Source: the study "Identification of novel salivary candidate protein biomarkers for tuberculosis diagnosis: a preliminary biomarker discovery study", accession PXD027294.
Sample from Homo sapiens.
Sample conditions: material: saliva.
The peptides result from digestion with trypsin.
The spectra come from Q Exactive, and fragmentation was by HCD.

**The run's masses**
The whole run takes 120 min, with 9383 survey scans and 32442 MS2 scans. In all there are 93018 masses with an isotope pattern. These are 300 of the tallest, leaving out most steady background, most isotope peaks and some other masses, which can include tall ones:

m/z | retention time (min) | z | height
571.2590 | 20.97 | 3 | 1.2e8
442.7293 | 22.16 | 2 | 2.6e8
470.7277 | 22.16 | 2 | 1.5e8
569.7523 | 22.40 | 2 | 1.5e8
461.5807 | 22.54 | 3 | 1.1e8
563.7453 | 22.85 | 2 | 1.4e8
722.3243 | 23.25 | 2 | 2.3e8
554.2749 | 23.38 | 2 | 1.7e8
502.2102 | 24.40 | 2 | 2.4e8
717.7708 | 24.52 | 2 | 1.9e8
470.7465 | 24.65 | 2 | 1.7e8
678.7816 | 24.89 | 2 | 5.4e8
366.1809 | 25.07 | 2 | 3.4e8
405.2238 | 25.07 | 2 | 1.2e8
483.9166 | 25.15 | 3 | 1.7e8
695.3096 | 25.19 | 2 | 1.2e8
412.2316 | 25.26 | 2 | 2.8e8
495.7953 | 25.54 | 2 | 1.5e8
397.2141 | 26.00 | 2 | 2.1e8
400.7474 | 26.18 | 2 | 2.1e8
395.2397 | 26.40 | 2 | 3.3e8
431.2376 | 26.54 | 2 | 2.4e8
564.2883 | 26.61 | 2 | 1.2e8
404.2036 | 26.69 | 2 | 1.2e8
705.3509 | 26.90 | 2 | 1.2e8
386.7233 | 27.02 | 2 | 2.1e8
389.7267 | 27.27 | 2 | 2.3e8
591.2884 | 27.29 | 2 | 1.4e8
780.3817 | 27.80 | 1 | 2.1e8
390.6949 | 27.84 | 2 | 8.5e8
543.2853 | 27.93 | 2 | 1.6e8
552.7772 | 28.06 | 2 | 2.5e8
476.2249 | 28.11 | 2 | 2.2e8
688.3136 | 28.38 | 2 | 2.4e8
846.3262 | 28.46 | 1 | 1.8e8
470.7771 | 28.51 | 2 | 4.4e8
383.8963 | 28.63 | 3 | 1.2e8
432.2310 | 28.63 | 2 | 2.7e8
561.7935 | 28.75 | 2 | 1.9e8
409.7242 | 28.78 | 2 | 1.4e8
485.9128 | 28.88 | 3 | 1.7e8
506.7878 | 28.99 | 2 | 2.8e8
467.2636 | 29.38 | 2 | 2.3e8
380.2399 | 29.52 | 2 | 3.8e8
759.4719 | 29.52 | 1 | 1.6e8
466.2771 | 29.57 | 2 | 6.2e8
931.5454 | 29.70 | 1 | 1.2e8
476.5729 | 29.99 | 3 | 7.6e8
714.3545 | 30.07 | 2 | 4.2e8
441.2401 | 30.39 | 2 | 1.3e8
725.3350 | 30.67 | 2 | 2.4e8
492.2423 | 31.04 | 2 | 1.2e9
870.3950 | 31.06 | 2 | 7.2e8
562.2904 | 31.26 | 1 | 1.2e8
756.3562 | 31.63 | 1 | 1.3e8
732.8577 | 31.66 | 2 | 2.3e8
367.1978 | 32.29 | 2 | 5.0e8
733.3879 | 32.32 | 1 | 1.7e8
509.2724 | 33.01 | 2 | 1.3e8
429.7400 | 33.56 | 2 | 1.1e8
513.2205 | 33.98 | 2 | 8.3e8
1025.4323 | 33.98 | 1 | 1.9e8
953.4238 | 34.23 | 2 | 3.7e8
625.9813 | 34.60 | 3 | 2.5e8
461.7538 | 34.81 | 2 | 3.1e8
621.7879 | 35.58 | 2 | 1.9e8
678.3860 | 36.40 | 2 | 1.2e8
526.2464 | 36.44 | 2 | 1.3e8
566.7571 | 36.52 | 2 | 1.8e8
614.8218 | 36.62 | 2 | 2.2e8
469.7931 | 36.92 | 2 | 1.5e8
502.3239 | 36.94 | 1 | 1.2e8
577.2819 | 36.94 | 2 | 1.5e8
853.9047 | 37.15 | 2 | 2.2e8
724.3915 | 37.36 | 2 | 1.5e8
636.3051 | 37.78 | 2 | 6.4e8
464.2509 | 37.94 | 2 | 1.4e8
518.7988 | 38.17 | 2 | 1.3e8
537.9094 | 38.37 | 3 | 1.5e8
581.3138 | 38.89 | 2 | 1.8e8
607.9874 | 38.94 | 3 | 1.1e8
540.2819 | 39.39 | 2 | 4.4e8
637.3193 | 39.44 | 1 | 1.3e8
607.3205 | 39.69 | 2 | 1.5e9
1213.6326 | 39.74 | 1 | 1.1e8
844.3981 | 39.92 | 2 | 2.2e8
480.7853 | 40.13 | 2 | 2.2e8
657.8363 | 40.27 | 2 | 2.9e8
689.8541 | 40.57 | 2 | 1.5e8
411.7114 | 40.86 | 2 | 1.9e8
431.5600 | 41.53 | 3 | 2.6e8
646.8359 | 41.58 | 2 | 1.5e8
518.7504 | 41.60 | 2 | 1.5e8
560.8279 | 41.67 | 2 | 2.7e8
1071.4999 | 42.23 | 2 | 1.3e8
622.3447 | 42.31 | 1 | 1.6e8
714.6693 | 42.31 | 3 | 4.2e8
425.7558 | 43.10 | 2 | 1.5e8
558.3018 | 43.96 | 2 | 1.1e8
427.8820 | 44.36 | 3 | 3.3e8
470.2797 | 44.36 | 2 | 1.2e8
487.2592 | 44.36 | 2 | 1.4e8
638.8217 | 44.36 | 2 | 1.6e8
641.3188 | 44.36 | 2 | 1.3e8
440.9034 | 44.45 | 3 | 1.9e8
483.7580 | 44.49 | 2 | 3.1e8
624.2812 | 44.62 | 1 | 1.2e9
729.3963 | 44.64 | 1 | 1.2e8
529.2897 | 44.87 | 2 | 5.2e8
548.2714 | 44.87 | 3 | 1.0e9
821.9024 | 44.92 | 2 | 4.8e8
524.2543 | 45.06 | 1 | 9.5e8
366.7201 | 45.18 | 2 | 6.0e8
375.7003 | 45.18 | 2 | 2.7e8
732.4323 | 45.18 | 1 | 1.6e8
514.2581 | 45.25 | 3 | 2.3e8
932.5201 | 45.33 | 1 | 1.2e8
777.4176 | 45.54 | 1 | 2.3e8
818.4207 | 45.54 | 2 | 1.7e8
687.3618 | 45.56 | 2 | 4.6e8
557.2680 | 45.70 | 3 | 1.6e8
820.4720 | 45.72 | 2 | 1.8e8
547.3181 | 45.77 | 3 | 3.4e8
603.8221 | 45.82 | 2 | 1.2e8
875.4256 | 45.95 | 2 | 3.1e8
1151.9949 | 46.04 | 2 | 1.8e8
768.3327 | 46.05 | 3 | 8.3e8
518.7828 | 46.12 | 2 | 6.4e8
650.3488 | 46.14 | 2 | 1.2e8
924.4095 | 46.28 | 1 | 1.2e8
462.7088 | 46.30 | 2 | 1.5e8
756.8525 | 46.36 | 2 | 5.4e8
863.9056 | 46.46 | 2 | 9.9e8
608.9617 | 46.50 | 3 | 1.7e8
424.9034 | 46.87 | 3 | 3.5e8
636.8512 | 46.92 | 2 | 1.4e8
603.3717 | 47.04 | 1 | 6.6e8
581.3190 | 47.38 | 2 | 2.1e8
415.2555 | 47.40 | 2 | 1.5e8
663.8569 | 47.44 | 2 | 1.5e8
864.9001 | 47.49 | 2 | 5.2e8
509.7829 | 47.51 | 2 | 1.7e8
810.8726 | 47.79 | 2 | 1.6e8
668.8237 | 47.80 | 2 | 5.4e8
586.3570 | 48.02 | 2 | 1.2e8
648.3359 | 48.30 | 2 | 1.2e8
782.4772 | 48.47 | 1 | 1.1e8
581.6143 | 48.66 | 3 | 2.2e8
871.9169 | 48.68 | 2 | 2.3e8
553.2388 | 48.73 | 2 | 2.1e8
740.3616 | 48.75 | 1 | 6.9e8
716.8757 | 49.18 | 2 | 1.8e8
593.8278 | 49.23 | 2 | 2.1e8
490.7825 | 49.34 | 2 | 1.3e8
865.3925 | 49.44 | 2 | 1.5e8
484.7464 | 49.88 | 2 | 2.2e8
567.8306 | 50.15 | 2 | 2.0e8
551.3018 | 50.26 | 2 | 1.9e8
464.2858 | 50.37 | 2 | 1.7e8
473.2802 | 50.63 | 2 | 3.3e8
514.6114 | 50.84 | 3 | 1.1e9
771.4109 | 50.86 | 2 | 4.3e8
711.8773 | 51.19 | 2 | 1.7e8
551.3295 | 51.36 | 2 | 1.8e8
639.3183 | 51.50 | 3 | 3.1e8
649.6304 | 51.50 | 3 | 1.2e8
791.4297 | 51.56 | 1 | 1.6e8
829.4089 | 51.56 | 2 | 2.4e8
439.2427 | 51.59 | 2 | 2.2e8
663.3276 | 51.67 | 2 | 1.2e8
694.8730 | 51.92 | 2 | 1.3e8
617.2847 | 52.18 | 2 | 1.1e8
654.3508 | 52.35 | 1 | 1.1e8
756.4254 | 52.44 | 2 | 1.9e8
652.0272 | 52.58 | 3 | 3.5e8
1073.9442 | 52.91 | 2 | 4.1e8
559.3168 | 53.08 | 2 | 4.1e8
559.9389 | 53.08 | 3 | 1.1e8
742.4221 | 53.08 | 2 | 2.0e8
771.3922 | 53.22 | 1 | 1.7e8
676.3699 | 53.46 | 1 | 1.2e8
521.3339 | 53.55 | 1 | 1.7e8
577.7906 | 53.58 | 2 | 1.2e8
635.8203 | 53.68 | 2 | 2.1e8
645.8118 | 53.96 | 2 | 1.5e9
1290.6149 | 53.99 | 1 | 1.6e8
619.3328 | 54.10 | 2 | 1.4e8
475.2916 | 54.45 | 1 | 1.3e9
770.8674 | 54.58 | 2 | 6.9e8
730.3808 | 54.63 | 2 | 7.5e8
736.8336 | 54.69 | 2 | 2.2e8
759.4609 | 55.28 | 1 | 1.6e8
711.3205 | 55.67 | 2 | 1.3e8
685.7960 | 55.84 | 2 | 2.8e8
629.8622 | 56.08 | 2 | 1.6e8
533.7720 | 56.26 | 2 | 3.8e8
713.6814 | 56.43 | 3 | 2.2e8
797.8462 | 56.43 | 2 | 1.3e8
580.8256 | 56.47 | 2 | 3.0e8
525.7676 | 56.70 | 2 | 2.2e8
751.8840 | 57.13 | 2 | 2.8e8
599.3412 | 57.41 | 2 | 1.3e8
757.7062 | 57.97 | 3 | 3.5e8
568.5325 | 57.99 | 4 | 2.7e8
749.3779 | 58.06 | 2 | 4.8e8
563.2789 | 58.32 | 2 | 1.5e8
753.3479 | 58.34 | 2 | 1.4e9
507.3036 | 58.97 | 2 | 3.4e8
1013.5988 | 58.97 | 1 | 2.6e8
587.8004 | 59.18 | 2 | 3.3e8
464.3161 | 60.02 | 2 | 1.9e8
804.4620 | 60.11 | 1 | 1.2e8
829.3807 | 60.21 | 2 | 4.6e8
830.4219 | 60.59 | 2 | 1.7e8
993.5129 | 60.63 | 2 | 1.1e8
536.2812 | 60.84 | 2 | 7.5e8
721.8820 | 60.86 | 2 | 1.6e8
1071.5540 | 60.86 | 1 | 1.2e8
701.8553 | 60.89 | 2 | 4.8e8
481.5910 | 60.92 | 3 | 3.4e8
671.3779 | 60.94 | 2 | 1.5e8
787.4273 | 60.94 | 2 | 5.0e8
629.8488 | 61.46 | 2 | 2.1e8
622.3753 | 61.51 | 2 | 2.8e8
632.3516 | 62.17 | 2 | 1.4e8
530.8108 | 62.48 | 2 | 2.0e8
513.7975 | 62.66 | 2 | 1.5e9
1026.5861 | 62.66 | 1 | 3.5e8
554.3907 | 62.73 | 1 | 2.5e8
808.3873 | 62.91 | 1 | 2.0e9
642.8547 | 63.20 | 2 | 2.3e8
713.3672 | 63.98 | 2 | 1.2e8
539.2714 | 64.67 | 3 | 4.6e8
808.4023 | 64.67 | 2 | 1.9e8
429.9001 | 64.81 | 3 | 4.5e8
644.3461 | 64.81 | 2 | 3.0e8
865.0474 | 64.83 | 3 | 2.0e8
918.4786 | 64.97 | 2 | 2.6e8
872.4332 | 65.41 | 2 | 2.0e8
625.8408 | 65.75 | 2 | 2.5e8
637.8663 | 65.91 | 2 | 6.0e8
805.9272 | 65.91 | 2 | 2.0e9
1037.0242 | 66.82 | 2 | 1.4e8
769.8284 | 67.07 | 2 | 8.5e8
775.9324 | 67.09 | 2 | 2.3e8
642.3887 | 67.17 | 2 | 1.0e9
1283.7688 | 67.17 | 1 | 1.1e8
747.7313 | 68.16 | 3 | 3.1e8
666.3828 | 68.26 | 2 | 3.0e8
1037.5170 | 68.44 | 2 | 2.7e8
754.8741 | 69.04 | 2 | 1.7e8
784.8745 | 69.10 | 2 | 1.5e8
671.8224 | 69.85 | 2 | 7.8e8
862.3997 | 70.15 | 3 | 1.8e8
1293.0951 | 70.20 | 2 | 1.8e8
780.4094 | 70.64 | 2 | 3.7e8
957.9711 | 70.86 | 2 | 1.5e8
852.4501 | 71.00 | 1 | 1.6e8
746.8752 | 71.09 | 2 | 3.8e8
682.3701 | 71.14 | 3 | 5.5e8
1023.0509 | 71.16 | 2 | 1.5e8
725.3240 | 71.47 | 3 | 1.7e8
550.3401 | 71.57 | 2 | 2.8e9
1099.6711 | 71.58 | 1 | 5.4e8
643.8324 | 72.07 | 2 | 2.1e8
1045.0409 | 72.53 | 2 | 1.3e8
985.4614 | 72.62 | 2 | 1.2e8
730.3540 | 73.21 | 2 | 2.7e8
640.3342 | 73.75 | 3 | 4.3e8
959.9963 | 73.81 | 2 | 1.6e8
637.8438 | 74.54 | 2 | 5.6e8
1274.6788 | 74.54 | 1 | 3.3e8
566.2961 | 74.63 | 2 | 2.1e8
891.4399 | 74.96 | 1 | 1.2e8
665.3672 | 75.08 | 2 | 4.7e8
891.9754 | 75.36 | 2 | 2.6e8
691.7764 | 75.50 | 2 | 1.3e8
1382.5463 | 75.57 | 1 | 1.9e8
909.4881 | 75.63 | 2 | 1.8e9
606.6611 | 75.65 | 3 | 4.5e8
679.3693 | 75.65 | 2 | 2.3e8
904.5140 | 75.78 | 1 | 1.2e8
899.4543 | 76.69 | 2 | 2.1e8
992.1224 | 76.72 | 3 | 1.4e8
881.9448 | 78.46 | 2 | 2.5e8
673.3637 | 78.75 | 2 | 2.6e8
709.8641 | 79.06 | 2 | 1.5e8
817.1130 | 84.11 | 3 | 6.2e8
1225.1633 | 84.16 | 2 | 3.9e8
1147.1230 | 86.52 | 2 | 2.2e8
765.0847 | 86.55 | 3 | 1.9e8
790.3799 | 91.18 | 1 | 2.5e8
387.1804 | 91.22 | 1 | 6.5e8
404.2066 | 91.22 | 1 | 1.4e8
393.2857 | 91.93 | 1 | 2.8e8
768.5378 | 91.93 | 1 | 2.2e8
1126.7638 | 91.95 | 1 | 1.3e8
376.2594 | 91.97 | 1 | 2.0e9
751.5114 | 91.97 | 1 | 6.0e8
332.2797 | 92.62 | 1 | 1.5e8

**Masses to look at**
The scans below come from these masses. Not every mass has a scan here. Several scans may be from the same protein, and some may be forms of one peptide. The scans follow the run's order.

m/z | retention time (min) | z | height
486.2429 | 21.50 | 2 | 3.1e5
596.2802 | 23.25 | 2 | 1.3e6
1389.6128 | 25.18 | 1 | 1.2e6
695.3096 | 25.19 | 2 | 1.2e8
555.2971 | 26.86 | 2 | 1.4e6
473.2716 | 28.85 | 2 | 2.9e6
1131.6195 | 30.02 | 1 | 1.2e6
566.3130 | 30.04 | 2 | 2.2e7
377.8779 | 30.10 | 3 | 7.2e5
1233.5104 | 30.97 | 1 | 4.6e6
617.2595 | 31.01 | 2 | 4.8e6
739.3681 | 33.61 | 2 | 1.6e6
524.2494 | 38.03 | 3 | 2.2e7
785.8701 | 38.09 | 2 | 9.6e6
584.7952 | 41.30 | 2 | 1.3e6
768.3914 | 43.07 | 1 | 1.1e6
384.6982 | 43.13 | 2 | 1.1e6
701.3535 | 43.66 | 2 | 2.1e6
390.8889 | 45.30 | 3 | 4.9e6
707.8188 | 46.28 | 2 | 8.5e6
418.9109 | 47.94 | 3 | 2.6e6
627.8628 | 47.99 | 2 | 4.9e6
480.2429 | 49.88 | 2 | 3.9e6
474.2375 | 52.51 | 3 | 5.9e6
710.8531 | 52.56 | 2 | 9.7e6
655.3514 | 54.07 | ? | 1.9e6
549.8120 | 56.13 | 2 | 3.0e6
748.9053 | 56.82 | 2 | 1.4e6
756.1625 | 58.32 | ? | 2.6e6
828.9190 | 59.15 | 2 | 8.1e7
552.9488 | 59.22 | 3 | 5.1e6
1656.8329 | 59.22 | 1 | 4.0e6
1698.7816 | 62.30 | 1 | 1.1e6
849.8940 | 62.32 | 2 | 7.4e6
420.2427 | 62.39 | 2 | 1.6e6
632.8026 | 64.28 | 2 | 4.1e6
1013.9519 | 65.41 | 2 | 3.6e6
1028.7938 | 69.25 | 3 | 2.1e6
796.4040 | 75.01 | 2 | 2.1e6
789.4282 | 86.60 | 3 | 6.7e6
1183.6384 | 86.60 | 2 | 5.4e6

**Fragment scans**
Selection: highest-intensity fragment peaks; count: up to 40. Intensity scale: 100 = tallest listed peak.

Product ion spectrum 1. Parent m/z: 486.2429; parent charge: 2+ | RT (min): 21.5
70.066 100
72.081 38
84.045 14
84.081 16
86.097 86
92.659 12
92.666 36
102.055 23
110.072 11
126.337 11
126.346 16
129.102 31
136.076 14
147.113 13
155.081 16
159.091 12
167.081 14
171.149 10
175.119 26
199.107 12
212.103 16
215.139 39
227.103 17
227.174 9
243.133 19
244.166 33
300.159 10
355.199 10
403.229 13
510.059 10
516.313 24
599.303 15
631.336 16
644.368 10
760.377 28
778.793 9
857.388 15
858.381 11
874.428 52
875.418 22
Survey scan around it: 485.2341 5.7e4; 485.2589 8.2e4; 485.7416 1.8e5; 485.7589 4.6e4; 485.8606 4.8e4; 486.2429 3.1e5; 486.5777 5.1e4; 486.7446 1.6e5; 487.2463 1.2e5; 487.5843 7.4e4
Proposed sequence: PNEDIVER
Conf.: 0.99
Annotated peaks:
175.119 y_1
403.229 y_3
516.313 y_4
631.336 y_5
760.377 y_6
874.428 y_7
212.103 b_2
857.388 y_7-NH3
70.066 imm. P
72.081 imm. V
84.045 imm. E-H2O
86.097 imm. L/I
102.055 imm. E

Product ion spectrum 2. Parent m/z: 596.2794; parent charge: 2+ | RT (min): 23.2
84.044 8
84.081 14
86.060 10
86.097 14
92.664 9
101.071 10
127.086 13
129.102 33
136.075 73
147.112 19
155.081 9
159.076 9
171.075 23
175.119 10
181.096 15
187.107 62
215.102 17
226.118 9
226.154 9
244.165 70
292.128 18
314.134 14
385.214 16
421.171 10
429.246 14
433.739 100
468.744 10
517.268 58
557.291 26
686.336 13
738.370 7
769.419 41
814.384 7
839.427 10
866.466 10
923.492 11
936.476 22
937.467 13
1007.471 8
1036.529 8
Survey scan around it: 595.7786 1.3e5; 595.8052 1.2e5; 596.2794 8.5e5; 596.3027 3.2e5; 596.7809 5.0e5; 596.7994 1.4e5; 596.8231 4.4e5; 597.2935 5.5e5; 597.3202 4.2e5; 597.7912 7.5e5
Proposed sequence: DVYQEPTDPK
Conf.: 0.99
Annotated peaks:
147.112 y_1
244.165 y_2
557.291 y_5
686.336 y_6
814.384 y_7
215.102 b_2
129.102 y_1-H2O
226.154 y_2-H2O
187.107 a_2
314.134 internal PTD
421.171 internal YQE
84.044 imm. E-H2O
84.081 imm. K-NH3
101.071 imm. Q
136.075 imm. Y

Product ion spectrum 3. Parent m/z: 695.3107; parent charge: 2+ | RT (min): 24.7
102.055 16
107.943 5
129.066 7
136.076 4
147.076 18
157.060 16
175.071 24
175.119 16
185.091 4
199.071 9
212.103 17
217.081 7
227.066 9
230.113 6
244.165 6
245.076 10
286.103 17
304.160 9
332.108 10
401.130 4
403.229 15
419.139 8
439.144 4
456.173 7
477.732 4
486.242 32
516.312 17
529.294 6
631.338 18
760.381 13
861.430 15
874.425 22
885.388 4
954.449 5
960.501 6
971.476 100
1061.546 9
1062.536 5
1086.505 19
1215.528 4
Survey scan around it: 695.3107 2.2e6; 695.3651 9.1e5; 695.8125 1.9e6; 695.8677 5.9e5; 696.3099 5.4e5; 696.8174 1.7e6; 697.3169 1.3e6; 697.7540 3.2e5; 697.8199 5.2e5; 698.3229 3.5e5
Compared with scan 1, this peptide measures about 418.14 Da heavier. Shared peaks include that scan's y_1, y_3, y_4, y_5, y_6 and y_7.
Proposed sequence: SSEDPNEDIVER
Conf.: 0.99
Annotated peaks:
175.119 y_1
304.160 y_2
403.229 y_3
516.312 y_4
631.338 y_5
760.381 y_6
874.425 y_7
971.476 y_8
486.242 y_8^2
1086.505 y_9
175.071 b_2
419.139 b_4
954.449 y_8-NH3
477.732 y_8-NH3^2
157.060 b_2-H2O
286.103 b_3-H2O
401.130 b_4-H2O
147.076 a_2
199.071 internal SE-H2O
212.103 internal PN
217.081 internal SE
227.066 internal ED-H2O
245.076 internal ED
332.108 internal SED
456.173 internal EDPN
102.055 imm. E

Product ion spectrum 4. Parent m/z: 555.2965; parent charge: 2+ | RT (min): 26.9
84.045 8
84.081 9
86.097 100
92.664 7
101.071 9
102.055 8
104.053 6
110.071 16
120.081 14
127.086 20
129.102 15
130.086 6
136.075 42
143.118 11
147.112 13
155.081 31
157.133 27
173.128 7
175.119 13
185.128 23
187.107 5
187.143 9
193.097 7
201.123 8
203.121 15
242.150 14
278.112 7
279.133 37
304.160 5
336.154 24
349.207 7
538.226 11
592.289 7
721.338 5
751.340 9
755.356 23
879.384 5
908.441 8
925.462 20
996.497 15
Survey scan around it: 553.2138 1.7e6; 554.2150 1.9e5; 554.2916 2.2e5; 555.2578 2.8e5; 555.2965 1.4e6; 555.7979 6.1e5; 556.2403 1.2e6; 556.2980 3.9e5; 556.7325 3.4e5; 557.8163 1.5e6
Proposed sequence: IAGIYNETTK
Conf.: 0.99
Annotated peaks:
147.112 y_1
349.207 y_3
592.289 y_5
755.356 y_6
925.462 y_8
996.497 y_9
185.128 b_2
242.150 b_3
129.102 y_1-H2O
130.086 y_1-NH3
908.441 y_8-NH3
157.133 a_2
278.112 internal YN
84.045 imm. E-H2O
84.081 imm. K-NH3
86.097 imm. L/I
102.055 imm. E
136.075 imm. Y

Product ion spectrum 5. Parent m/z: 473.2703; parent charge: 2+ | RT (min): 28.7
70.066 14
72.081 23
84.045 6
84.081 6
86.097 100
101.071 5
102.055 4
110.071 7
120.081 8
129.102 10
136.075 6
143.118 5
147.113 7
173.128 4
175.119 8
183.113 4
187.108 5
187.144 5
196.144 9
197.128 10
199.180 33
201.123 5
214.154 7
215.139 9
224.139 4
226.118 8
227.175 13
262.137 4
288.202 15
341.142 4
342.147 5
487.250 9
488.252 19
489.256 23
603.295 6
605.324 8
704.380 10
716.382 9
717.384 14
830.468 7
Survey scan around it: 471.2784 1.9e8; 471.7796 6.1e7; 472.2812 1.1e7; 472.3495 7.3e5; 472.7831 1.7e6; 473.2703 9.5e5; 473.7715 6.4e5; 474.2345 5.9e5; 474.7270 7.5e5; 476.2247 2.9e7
Proposed sequence: QIVTTDLR
Conf.: 0.95
Annotated peaks:
175.119 y_1
288.202 y_2
605.324 y_5
704.380 y_6
487.250 y_4-NH3
224.139 b_2-H2O
101.071 a_1
214.154 a_2
173.128 internal VT-CO
183.113 internal VT-H2O
201.123 internal VT
72.081 imm. V
84.045 imm. Q-NH3
86.097 imm. L/I

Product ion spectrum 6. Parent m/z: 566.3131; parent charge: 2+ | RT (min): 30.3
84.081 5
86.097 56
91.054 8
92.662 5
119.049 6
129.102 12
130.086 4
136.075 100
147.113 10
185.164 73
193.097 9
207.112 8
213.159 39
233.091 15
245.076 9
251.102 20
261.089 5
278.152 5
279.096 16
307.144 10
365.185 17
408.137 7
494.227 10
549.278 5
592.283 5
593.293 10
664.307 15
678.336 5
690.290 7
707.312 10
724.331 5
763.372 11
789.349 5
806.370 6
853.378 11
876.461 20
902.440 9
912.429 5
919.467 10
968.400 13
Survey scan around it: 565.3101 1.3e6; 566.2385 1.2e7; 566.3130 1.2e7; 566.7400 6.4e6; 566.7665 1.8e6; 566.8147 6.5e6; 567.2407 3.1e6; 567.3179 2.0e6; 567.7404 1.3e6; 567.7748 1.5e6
Proposed sequence: IVLVDNK[Carbamyl]C[Carbamidomethyl]K
Conf.: 0.85
Annotated peaks:
147.113 y_1
307.144 y_2
592.283 y_4
707.312 y_5
806.370 y_6
919.467 y_7
213.159 b_2
129.102 y_1-H2O
130.086 y_1-NH3
690.290 y_5-NH3
789.349 y_6-NH3
902.440 y_7-NH3
185.164 a_2
84.081 imm. K-NH3
86.097 imm. L/I

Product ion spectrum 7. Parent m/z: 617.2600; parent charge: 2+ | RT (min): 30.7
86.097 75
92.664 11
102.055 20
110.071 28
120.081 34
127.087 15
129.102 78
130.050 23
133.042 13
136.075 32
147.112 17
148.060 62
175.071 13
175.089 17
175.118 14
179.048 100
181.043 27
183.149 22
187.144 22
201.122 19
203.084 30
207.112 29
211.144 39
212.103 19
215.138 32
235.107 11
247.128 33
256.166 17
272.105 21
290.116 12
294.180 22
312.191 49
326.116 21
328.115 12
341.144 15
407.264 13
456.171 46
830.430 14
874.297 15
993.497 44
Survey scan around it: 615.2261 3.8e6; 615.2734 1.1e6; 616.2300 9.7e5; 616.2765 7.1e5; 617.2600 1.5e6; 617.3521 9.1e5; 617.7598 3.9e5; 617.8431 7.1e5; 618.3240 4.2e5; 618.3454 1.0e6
Against scan 3, this peptide measures about 156.10 Da lighter. Shared peaks include that scan's b_2. Shifted by that mass: scan 3's y_2 to 148.060 (y_1 here), y_3 to 247.128 (y_2 here).
Proposed sequence: SSEDPNEDIVE
Conf.: 0.75
Annotated peaks:
148.060 y_1
247.128 y_2
175.071 b_2
874.297 b_8
130.050 y_1-H2O
86.097 imm. L/I
102.055 imm. E

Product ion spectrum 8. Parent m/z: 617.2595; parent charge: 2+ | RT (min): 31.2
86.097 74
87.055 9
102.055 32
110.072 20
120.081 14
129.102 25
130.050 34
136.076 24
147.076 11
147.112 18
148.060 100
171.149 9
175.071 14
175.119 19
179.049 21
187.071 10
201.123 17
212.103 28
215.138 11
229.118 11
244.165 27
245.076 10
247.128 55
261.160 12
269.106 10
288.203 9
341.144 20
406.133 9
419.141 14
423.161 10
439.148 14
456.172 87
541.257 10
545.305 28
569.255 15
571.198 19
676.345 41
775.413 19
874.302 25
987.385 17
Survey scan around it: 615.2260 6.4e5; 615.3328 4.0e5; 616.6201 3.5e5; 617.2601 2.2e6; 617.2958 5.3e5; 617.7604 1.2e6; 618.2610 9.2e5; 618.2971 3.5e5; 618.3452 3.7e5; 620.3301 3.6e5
Compared with scan 3, this peptide measures about 156.10 Da lighter. Shared peaks include that scan's b_2 and b_4. Shifted by that mass: that scan's y_2 to 148.060 (y_1 here), y_3 to 247.128 (y_2 here).
Proposed sequence: SSEDPNEDIVE
Conf.: 0.99
Annotated peaks:
148.060 y_1
247.128 y_2
175.071 b_2
419.141 b_4
874.302 b_8
987.385 b_9
130.050 y_1-H2O
229.118 y_2-H2O
147.076 a_2
341.144 internal PNE
456.172 internal EDPN
569.255 internal PNEDI
86.097 imm. L/I
87.055 imm. N
102.055 imm. E

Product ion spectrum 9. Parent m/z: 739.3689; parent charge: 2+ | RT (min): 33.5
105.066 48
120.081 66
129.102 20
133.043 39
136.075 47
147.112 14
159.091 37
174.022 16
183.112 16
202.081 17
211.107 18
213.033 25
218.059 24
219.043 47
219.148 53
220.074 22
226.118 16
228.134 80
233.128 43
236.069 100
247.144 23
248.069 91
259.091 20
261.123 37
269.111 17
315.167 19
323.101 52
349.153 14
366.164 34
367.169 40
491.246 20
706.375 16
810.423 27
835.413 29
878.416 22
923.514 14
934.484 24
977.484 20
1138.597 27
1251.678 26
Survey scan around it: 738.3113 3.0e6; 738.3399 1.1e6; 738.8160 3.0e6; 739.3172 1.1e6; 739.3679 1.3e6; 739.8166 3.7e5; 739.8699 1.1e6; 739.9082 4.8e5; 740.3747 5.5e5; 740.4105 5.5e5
Proposed sequence: not identified

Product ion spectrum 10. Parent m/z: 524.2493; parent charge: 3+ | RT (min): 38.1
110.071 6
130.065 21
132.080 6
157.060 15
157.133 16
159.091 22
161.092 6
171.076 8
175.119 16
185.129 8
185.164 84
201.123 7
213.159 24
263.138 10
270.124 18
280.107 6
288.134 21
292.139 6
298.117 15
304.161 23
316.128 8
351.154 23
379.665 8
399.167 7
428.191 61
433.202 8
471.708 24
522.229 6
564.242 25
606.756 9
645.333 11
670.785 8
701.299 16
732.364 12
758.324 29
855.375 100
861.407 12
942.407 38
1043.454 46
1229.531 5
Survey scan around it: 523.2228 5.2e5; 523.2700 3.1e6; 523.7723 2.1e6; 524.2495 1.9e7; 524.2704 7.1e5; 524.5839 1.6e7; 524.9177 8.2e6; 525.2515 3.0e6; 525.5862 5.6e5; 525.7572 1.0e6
Proposed sequence: LVEWTSPGHMEER
Conf.: 0.99
Annotated peaks:
175.119 y_1
304.161 y_2
433.202 y_3
564.242 y_4
701.299 y_5
351.154 y_5^2
758.324 y_6
379.665 y_6^2
855.375 y_7
428.191 y_7^2
942.407 y_8
471.708 y_8^2
1043.454 y_9
522.229 y_9^2
1229.531 y_10
213.159 b_2
606.756 y_10-NH3^2
670.785 y_11-H2O^2
185.164 a_2
270.124 internal WT-H2O
288.134 internal WT
292.139 internal PGH
298.117 internal EW-H2O
316.128 internal EW
110.071 imm. H
159.091 imm. W

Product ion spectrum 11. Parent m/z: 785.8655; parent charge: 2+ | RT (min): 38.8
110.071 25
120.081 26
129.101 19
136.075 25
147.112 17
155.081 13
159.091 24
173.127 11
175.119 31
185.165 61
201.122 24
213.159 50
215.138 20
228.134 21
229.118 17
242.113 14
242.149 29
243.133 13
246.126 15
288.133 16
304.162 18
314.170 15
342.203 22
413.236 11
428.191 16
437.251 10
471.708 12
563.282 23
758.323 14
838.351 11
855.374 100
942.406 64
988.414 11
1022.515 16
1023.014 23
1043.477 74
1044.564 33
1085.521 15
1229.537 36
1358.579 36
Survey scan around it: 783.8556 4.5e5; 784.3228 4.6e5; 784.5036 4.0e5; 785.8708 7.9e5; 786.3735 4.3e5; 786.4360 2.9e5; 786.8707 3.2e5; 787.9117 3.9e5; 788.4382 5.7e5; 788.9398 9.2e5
The same neutral mass as scan 10, in a different charge state. The peaks in common include scan 10's y_1, y_2, y_6, y_7, y_7^2, y_8, y_8^2 and y_10.
Proposed sequence: LVEWTSPGHMEER
Conf.: 0.90
Annotated peaks:
175.119 y_1
304.162 y_2
758.323 y_6
855.374 y_7
428.191 y_7^2
942.406 y_8
471.708 y_8^2
1229.537 y_10
1358.579 y_11
213.159 b_2
342.203 b_3
838.351 y_7-NH3
185.165 a_2
155.081 internal PG
201.122 internal VE-CO
229.118 internal VE
242.113 internal SPG
288.133 internal WT
110.071 imm. H
159.091 imm. W

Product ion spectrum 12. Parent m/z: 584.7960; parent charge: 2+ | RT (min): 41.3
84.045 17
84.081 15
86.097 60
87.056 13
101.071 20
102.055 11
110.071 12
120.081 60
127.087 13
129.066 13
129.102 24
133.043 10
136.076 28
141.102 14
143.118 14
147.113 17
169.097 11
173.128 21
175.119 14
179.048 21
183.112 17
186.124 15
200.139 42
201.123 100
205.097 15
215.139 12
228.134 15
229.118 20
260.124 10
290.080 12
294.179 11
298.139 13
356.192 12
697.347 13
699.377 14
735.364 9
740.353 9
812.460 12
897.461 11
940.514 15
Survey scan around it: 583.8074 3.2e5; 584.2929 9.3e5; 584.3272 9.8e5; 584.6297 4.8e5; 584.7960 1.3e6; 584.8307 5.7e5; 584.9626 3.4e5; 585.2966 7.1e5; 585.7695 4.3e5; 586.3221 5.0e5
Proposed sequence: DISLSDYK[Carbamyl]GK
Conf.: 0.40
Annotated peaks:
147.113 y_1
740.353 y_6
229.118 b_2
129.102 y_1-H2O
186.124 y_2-H2O
298.139 b_3-H2O
201.123 a_2
84.081 imm. K-NH3
86.097 imm. L/I
136.076 imm. Y

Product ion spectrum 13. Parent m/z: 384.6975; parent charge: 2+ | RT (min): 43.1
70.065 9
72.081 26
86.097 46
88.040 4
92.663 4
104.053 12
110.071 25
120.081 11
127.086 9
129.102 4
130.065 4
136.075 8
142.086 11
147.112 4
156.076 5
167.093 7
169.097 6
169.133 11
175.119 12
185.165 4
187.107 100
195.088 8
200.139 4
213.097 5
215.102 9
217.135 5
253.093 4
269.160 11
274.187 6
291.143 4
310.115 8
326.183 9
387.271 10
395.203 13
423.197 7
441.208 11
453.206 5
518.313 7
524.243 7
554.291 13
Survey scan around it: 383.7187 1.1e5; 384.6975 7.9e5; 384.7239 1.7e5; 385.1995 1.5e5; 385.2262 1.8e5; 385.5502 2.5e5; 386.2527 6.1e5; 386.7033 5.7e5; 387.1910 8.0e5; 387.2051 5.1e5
Proposed sequence: DVLDGHL
Conf.: 0.95
Annotated peaks:
269.160 y_2
326.183 y_3
441.208 y_4
554.291 y_5
215.102 b_2
423.197 y_4-H2O
88.040 a_1
187.107 a_2
167.093 internal GH-CO
195.088 internal GH
310.115 internal DGH
72.081 imm. V
86.097 imm. L/I
110.071 imm. H

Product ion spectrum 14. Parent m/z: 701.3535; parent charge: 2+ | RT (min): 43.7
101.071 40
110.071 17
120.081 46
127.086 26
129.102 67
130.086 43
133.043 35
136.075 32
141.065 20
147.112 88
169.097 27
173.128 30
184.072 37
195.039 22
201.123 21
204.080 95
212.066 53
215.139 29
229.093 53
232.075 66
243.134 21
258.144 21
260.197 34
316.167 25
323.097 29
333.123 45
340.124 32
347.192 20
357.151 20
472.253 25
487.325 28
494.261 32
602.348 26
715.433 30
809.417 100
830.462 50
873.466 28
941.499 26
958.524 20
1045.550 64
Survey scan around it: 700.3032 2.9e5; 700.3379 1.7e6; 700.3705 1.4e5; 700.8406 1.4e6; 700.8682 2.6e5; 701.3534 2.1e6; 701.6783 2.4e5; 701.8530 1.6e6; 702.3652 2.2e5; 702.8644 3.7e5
Proposed sequence: NNQSQDLDNLIK
Conf.: 0.99
Annotated peaks:
147.112 y_1
260.197 y_2
487.325 y_4
602.348 y_5
715.433 y_6
830.462 y_7
958.524 y_8
1045.550 y_9
229.093 b_2
357.151 b_3
129.102 y_1-H2O
130.086 y_1-NH3
941.499 y_8-NH3
212.066 b_2-NH3
340.124 b_3-NH3
101.071 imm. Q

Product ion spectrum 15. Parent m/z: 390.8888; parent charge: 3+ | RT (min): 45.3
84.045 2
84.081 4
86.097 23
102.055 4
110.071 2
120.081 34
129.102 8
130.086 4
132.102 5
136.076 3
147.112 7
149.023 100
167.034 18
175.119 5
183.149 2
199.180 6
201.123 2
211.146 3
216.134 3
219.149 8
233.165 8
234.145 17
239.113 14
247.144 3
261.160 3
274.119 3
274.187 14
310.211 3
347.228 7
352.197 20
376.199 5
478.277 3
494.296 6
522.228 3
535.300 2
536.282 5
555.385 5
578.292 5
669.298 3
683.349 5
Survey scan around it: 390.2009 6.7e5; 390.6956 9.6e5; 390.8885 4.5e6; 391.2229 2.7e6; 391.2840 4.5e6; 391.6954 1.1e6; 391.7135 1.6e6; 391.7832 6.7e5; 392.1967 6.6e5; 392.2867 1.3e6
Proposed sequence: THLPEVFLSK
Conf.: 0.99
Annotated peaks:
147.112 y_1
234.145 y_2
347.228 y_3
494.296 y_4
535.300 y_9^2
239.113 b_2
352.197 b_3
578.292 b_5
129.102 y_1-H2O
130.086 y_1-NH3
216.134 y_2-H2O
84.045 imm. E-H2O
84.081 imm. K-NH3
86.097 imm. L/I
102.055 imm. E
110.071 imm. H
120.081 imm. F

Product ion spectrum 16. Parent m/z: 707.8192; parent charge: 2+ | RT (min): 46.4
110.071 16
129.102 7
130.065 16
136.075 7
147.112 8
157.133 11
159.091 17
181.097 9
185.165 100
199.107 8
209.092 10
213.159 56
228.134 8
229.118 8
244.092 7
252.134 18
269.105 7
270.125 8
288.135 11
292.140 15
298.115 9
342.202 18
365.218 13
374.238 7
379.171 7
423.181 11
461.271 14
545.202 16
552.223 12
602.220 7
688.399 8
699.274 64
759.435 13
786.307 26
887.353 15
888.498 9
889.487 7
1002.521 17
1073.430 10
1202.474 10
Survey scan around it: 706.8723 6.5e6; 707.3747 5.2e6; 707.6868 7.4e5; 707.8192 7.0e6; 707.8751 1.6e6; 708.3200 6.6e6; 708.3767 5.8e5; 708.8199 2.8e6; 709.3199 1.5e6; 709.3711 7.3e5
Relative to scan 11, this peptide measures about 156.09 Da lighter. Recurring here: that scan's b_2 and b_3. Shifted by that mass: scan 11's y_6 to 602.220 (y_5 here), y_7 to 699.274 (y_6 here), y_8 to 786.307 (y_7 here), y_10 to 1073.430 (y_9 here), y_11 to 1202.474 (y_10 here).
Proposed sequence: LVEWTSPGHMEE
Conf.: 0.99
Annotated peaks:
545.202 y_4
602.220 y_5
699.274 y_6
786.307 y_7
887.353 y_8
1073.430 y_9
1202.474 y_10
213.159 b_2
342.202 b_3
185.165 a_2
229.118 internal VE
269.105 internal HM
270.125 internal WT-H2O
288.135 internal WT
292.140 internal PGH
379.171 internal SPGH
423.181 internal PGHM
552.223 internal PGHME
110.071 imm. H
159.091 imm. W

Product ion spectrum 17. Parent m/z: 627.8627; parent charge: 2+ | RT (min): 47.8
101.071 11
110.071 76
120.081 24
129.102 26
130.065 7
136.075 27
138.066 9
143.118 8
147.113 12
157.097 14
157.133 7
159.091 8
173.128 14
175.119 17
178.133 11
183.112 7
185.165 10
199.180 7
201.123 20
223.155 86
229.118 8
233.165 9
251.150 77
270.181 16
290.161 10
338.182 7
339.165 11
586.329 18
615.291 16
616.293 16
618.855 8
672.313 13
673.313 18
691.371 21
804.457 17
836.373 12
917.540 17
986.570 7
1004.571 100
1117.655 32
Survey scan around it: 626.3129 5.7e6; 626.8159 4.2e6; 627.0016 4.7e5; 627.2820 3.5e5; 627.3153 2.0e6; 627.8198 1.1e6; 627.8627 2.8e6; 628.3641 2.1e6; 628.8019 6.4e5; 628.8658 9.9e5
Proposed sequence: HLSLLTTLSNR
Conf.: 0.99
Annotated peaks:
175.119 y_1
691.371 y_6
804.457 y_7
917.540 y_8
1004.571 y_9
1117.655 y_10
251.150 b_2
338.182 b_3
986.570 y_9-H2O
223.155 a_2
618.855 parent-H2O^2
173.128 internal LS-CO
183.112 internal LS-H2O
201.123 internal LS
110.071 imm. H

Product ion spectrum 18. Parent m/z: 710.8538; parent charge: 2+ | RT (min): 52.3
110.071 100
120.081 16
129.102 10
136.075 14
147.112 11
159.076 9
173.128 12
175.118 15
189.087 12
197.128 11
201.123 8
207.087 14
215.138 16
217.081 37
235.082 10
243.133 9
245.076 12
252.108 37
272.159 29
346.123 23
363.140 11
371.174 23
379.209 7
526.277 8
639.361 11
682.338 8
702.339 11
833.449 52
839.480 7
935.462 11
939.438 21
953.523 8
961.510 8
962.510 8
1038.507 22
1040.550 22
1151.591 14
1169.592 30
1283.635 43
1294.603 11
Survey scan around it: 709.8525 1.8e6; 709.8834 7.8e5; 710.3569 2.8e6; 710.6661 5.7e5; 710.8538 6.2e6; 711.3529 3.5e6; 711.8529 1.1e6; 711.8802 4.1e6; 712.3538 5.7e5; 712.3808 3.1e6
Proposed sequence: HNESNSILFFGR
Conf.: 0.99
Annotated peaks:
175.118 y_1
379.209 y_3
526.277 y_4
639.361 y_5
839.480 y_7
953.523 y_8
1040.550 y_9
1169.592 y_10
1283.635 y_11
252.108 b_2
1151.591 y_10-H2O
235.082 b_2-NH3
363.140 b_3-H2O
702.339 parent-NH3^2
173.128 internal SI-CO
189.087 internal ES-CO
201.123 internal SI
217.081 internal ES
110.071 imm. H
120.081 imm. F

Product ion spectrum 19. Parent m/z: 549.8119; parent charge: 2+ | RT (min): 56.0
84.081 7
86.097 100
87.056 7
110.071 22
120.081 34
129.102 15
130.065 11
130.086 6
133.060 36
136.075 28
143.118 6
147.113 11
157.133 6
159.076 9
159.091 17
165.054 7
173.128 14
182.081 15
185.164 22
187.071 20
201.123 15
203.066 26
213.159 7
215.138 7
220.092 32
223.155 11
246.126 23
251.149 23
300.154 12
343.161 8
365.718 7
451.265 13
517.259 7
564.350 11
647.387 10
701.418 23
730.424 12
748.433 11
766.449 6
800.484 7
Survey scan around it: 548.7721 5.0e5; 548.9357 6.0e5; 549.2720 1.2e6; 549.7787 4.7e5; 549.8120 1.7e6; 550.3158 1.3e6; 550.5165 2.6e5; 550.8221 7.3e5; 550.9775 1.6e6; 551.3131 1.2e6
Proposed sequence: HLSLLTTLSN
Conf.: 0.99
Annotated peaks:
133.060 y_1
220.092 y_2
251.149 b_2
451.265 b_4
564.350 b_5
766.449 b_7
203.066 y_2-NH3
517.259 y_5-H2O
647.387 b_6-H2O
748.433 b_7-H2O
223.155 a_2
173.128 internal LS-CO
201.123 internal LS
215.138 internal LT
86.097 imm. L/I
87.056 imm. N
110.071 imm. H

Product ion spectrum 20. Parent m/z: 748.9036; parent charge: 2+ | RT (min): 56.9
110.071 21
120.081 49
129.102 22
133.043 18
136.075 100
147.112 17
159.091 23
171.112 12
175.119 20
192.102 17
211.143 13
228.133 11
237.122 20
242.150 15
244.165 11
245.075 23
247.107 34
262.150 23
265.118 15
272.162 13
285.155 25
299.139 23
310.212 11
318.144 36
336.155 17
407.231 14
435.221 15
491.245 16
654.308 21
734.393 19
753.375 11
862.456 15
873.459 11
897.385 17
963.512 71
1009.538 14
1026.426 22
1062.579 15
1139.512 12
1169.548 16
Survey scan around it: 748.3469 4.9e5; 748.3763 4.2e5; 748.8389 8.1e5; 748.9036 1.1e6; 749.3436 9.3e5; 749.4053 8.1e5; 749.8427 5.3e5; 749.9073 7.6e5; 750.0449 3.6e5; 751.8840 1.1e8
Proposed sequence: YTAVVPLVYGGETK
Conf.: 0.99
Annotated peaks:
147.112 y_1
491.245 y_5
654.308 y_6
753.375 y_7
963.512 y_9
1062.579 y_10
265.118 b_2
336.155 b_3
435.221 b_4
129.102 y_1-H2O
247.107 b_2-H2O
318.144 b_3-H2O
237.122 a_2
407.231 a_4
171.112 internal AV
211.143 internal PL
272.162 internal TAV
310.212 internal VPL
136.075 imm. Y

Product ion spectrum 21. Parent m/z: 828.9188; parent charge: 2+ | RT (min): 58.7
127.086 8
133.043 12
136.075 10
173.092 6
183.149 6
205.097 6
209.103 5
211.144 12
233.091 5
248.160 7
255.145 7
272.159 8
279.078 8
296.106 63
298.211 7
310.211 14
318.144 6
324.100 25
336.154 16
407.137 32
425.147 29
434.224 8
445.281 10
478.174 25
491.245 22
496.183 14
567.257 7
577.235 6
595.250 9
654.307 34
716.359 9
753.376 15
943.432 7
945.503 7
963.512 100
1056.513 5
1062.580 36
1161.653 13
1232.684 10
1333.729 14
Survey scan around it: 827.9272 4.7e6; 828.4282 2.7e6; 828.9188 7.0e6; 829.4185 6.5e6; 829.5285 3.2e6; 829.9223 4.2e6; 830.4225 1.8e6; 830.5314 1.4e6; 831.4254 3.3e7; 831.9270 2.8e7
Compared with scan 20, the neutral mass is about 160.03 Da heavier. The peaks in common include scan 20's y_5, y_6, y_7, y_9 and y_10. Moved by the same mass: that scan's b_2 to 425.147 (b_3 here), b_3 to 496.183 (b_4 here), b_4 to 595.250 (b_5 here).
Proposed sequence: C[Carbamidomethyl]YTAVVPLVYGGETK
Conf.: 0.99
Annotated peaks:
248.160 y_2
434.224 y_4
491.245 y_5
654.307 y_6
753.376 y_7
963.512 y_9
1062.580 y_10
1161.653 y_11
1232.684 y_12
1333.729 y_13
324.100 b_2
425.147 b_3
496.183 b_4
595.250 b_5
945.503 y_9-H2O
407.137 b_3-H2O
478.174 b_4-H2O
133.043 a_1
296.106 a_2
567.257 a_5
173.092 internal TA
183.149 internal PL-CO
211.144 internal PL
272.159 internal TAV
310.211 internal VPL
318.144 internal YTA-H2O
336.154 internal YTA
136.075 imm. Y

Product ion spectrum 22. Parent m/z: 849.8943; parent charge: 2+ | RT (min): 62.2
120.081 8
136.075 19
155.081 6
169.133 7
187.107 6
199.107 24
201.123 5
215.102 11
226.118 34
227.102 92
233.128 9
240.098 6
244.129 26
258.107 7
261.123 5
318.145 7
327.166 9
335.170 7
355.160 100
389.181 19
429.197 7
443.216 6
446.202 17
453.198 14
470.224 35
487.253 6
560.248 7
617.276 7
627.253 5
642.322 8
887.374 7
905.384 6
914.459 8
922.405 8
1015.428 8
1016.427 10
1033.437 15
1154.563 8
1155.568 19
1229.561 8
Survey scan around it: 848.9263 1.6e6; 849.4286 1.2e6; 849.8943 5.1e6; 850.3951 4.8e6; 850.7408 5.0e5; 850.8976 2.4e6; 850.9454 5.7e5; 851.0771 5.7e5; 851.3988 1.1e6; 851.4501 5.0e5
Proposed sequence: FGYGYGPYQPVPEQP
Conf.: 0.90
Annotated peaks:
244.129 y_2
470.224 y_4
905.384 b_8
1033.437 b_9
1229.561 b_11
226.118 y_2-H2O
227.102 y_2-NH3
355.160 y_3-H2O
453.198 y_4-NH3
627.253 b_6-H2O
887.374 b_8-H2O
1015.428 b_9-H2O
155.081 internal GP
233.128 internal PY-CO
240.098 internal EQ-H2O
258.107 internal EQ
261.123 internal PY
318.145 internal YGP
389.181 internal PYQ
446.202 internal GPYQ
120.081 imm. F
136.075 imm. Y

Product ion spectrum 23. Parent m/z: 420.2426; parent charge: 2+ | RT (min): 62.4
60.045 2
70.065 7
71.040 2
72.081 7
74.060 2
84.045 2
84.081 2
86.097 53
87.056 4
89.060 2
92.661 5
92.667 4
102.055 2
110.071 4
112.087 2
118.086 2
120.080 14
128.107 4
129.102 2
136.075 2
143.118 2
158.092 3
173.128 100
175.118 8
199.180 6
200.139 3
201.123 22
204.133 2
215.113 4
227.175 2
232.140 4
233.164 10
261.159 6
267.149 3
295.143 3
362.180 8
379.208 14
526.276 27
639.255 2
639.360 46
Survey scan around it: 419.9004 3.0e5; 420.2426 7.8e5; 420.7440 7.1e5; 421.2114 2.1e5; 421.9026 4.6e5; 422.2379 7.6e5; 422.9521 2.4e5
Relative to scan 18, this peptide measures about 581.22 Da lighter. Recurring here: scan 18's y_1, y_3, y_4 and y_5.
Proposed sequence: SILFFGR
Conf.: 0.99
Annotated peaks:
175.118 y_1
232.140 y_2
379.208 y_3
526.276 y_4
639.360 y_5
201.123 b_2
158.092 y_1-NH3
215.113 y_2-NH3
362.180 y_3-NH3
60.045 a_1
173.128 a_2
199.180 internal IL-CO
227.175 internal IL
233.164 internal LF-CO
261.159 internal LF
267.149 internal FF-CO
295.143 internal FF
86.097 imm. L/I
112.087 imm. R-NH3
120.080 imm. F

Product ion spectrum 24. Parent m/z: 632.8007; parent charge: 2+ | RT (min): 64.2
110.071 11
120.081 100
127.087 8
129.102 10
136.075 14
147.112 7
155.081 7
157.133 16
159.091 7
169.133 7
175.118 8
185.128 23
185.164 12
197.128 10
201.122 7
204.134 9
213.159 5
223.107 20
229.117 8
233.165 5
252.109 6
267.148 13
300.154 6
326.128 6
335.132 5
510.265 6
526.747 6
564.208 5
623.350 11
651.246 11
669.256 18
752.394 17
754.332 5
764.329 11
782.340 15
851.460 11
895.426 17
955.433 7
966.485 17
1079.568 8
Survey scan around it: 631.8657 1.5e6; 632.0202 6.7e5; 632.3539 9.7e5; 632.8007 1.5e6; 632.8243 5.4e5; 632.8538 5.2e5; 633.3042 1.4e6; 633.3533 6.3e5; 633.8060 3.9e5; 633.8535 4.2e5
Proposed sequence: HNESNSILFFG
Conf.: 0.99
Annotated peaks:
223.107 y_2
252.109 b_2
669.256 b_6
335.132 b_6^2
782.340 b_7
895.426 b_8
651.246 b_6-H2O
326.128 b_6-H2O^2
764.329 b_7-H2O
201.122 internal SI
110.071 imm. H
120.081 imm. F

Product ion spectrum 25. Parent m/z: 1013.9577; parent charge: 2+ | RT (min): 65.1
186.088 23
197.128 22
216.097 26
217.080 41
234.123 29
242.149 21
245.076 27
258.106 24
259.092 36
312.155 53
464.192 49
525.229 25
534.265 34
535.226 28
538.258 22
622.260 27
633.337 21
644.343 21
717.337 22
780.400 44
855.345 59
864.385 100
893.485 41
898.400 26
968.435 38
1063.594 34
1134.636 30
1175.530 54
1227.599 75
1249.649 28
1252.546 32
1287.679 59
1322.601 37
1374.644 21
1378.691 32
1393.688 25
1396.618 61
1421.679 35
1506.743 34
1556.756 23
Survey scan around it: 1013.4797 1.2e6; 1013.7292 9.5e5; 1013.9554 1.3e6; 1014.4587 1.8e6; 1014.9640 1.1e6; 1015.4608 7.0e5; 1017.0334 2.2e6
Proposed sequence: YYHASLEPVDFVNAADES
Conf.: 0.90
Annotated peaks:
464.192 b_3
535.226 b_4
622.260 b_5
864.385 b_7
1175.530 b_10
1322.601 b_11
1421.679 b_12
217.080 y_2-H2O
717.337 b_6-H2O
258.106 internal AAD
312.155 internal PVD

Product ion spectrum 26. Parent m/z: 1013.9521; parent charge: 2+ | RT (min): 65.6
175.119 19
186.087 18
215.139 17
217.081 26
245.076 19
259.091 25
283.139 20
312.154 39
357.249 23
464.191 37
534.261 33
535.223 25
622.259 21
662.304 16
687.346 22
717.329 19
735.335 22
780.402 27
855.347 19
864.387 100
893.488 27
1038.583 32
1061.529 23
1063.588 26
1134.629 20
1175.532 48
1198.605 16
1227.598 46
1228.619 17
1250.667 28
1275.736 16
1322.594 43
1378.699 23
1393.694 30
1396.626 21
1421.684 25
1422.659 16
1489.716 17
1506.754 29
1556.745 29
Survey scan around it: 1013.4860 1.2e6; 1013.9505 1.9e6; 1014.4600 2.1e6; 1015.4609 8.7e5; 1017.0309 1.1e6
Same precursor as scan 25. The peaks in common include scan 25's b_3, b_4, b_5, b_7, b_10, b_11 and b_12.
Proposed sequence: YYHASLEPVDFVNAADES
Conf.: 0.90
Annotated peaks:
464.191 b_3
535.223 b_4
622.259 b_5
735.335 b_6
864.387 b_7
1175.532 b_10
1322.594 b_11
1421.684 b_12
217.081 y_2-H2O
717.329 b_6-H2O
312.154 internal PVD

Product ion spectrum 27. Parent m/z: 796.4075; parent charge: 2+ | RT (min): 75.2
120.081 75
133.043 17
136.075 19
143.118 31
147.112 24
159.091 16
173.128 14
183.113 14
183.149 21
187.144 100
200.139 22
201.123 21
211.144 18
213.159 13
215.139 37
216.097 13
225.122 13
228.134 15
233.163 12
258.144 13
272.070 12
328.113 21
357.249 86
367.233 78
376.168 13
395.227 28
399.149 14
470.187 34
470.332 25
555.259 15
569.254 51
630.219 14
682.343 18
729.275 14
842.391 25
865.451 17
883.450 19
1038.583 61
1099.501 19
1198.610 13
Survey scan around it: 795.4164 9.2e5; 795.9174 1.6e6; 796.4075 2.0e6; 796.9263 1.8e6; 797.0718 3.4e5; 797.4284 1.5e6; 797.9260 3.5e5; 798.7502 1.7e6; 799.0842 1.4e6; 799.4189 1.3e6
Proposed sequence: unknown

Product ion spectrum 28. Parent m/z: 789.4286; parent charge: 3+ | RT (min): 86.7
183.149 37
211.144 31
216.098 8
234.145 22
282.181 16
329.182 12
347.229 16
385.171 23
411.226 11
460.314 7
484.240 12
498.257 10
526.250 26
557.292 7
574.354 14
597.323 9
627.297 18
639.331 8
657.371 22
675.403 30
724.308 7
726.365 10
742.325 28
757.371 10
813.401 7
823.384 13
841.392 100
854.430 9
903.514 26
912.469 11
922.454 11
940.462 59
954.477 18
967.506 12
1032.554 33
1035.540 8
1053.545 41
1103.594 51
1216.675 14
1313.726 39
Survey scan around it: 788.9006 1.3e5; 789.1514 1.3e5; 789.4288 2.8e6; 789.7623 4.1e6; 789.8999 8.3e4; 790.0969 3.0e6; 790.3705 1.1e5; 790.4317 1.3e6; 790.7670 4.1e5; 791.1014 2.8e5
Proposed sequence: VPTADLEDVLPLAEDITNILSK
Conf.: 0.99
Annotated peaks:
234.145 y_2
347.229 y_3
460.314 y_4
574.354 y_5
675.403 y_6
903.514 y_8
1032.554 y_9
1103.594 y_10
1216.675 y_11
1313.726 y_12
657.371 y_12^2
484.240 b_5
597.323 b_6
726.365 b_7
841.392 b_8
940.462 b_9
1053.545 b_10
823.384 b_8-H2O
922.454 b_9-H2O
1035.540 b_10-H2O
813.401 a_8
912.469 a_9
183.149 internal LP-CO
211.144 internal LP
216.098 internal TN
282.181 internal PLA
329.182 internal ITN
385.171 internal PTAD
411.226 internal PLAE
498.257 internal PTADL
526.250 internal PLAED
627.297 internal PTADLE
639.331 internal PLAEDI

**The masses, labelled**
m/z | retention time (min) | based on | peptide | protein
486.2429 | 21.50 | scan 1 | PNEDIVER | JCHAIN
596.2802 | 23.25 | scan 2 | DVYQEPTDPK | FURIN
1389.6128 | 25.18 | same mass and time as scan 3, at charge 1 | SSEDPNEDIVER | JCHAIN
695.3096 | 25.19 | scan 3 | SSEDPNEDIVER | JCHAIN
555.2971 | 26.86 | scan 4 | IAGIYNETTK | DSP
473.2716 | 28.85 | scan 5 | QIVTTDLR | FURIN
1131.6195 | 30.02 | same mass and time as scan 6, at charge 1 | IVLVDNK[Carbamyl]C[Carbamidomethyl]K | JCHAIN
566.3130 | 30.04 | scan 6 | IVLVDNK[Carbamyl]C[Carbamidomethyl]K | JCHAIN
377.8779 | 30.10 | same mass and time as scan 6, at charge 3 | IVLVDNK[Carbamyl]C[Carbamidomethyl]K | JCHAIN
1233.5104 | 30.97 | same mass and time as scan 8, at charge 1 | SSEDPNEDIVE | JCHAIN
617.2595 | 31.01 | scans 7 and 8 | SSEDPNEDIVE | JCHAIN
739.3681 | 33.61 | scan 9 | unknown | -
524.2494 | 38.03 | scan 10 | LVEWTSPGHMEER | SERPINB13
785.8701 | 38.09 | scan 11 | LVEWTSPGHMEER | SERPINB13
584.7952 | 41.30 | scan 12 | DISLSDYK[Carbamyl]GK (only a guess) | PRDX1, if the peptide is right
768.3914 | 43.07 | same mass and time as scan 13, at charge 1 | DVLDGHL | DSP
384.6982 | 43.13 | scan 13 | DVLDGHL | DSP
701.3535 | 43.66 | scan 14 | NNQSQDLDNLIK | SCEL
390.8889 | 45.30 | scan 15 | THLPEVFLSK | GC
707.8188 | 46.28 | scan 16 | LVEWTSPGHMEE | SERPINB13
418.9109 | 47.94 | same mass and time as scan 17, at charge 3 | HLSLLTTLSNR | GC
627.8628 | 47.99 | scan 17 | HLSLLTTLSNR | GC
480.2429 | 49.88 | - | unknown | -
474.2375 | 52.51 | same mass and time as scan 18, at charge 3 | HNESNSILFFGR | SERPINB13
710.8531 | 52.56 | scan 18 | HNESNSILFFGR | SERPINB13
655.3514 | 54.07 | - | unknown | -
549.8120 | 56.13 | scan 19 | HLSLLTTLSN | GC
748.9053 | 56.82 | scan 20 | YTAVVPLVYGGETK | JCHAIN
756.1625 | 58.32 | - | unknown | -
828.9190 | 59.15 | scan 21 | C[Carbamidomethyl]YTAVVPLVYGGETK | JCHAIN
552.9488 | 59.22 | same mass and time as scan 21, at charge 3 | C[Carbamidomethyl]YTAVVPLVYGGETK | JCHAIN
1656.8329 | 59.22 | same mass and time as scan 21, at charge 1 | C[Carbamidomethyl]YTAVVPLVYGGETK | JCHAIN
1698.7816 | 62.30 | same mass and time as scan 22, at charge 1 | FGYGYGPYQPVPEQP | STATH
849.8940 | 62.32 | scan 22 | FGYGYGPYQPVPEQP | STATH
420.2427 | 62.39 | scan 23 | SILFFGR | SERPINB13
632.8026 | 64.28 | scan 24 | HNESNSILFFG | SERPINB13
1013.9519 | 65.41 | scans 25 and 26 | YYHASLEPVDFVNAADES | SERPINB13
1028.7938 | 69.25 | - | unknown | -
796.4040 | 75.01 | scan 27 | unknown | -
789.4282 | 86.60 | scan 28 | VPTADLEDVLPLAEDITNILSK | GC
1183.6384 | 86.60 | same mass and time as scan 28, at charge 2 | VPTADLEDVLPLAEDITNILSK | GC

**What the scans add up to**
- Scans 1, 3, 6, 8, 20 and 21: 6 peptides of Immunoglobulin J chain (JCHAIN, P01591). These scans cover residues 28-36, 47-58 and 131-145 of its 159 residues. Scan 7 may belong here too.
- Scans 2 and 5: 2 peptides of Furin (FURIN, P09958). These scans cover residues 108-117 and 350-357 of its 794 residues.
- Scans 4 and 13: 2 peptides of Desmoplakin (DSP, P15924). These scans cover residues 1638-1644 and 2260-2269 of its 2871 residues.
- Scans 10, 11, 16, 18, 23, 24, 25 and 26: 6 peptides of Serpin B13 (SERPINB13, Q9UIV8). These scans cover residues 127-144, 267-279 and 376-387 of its 391 residues.
- Scans 15, 17, 19 and 28: 4 peptides of Vitamin D-binding protein (GC, P02774). These scans cover residues 208-218, 243-264 and 354-363 of its 474 residues.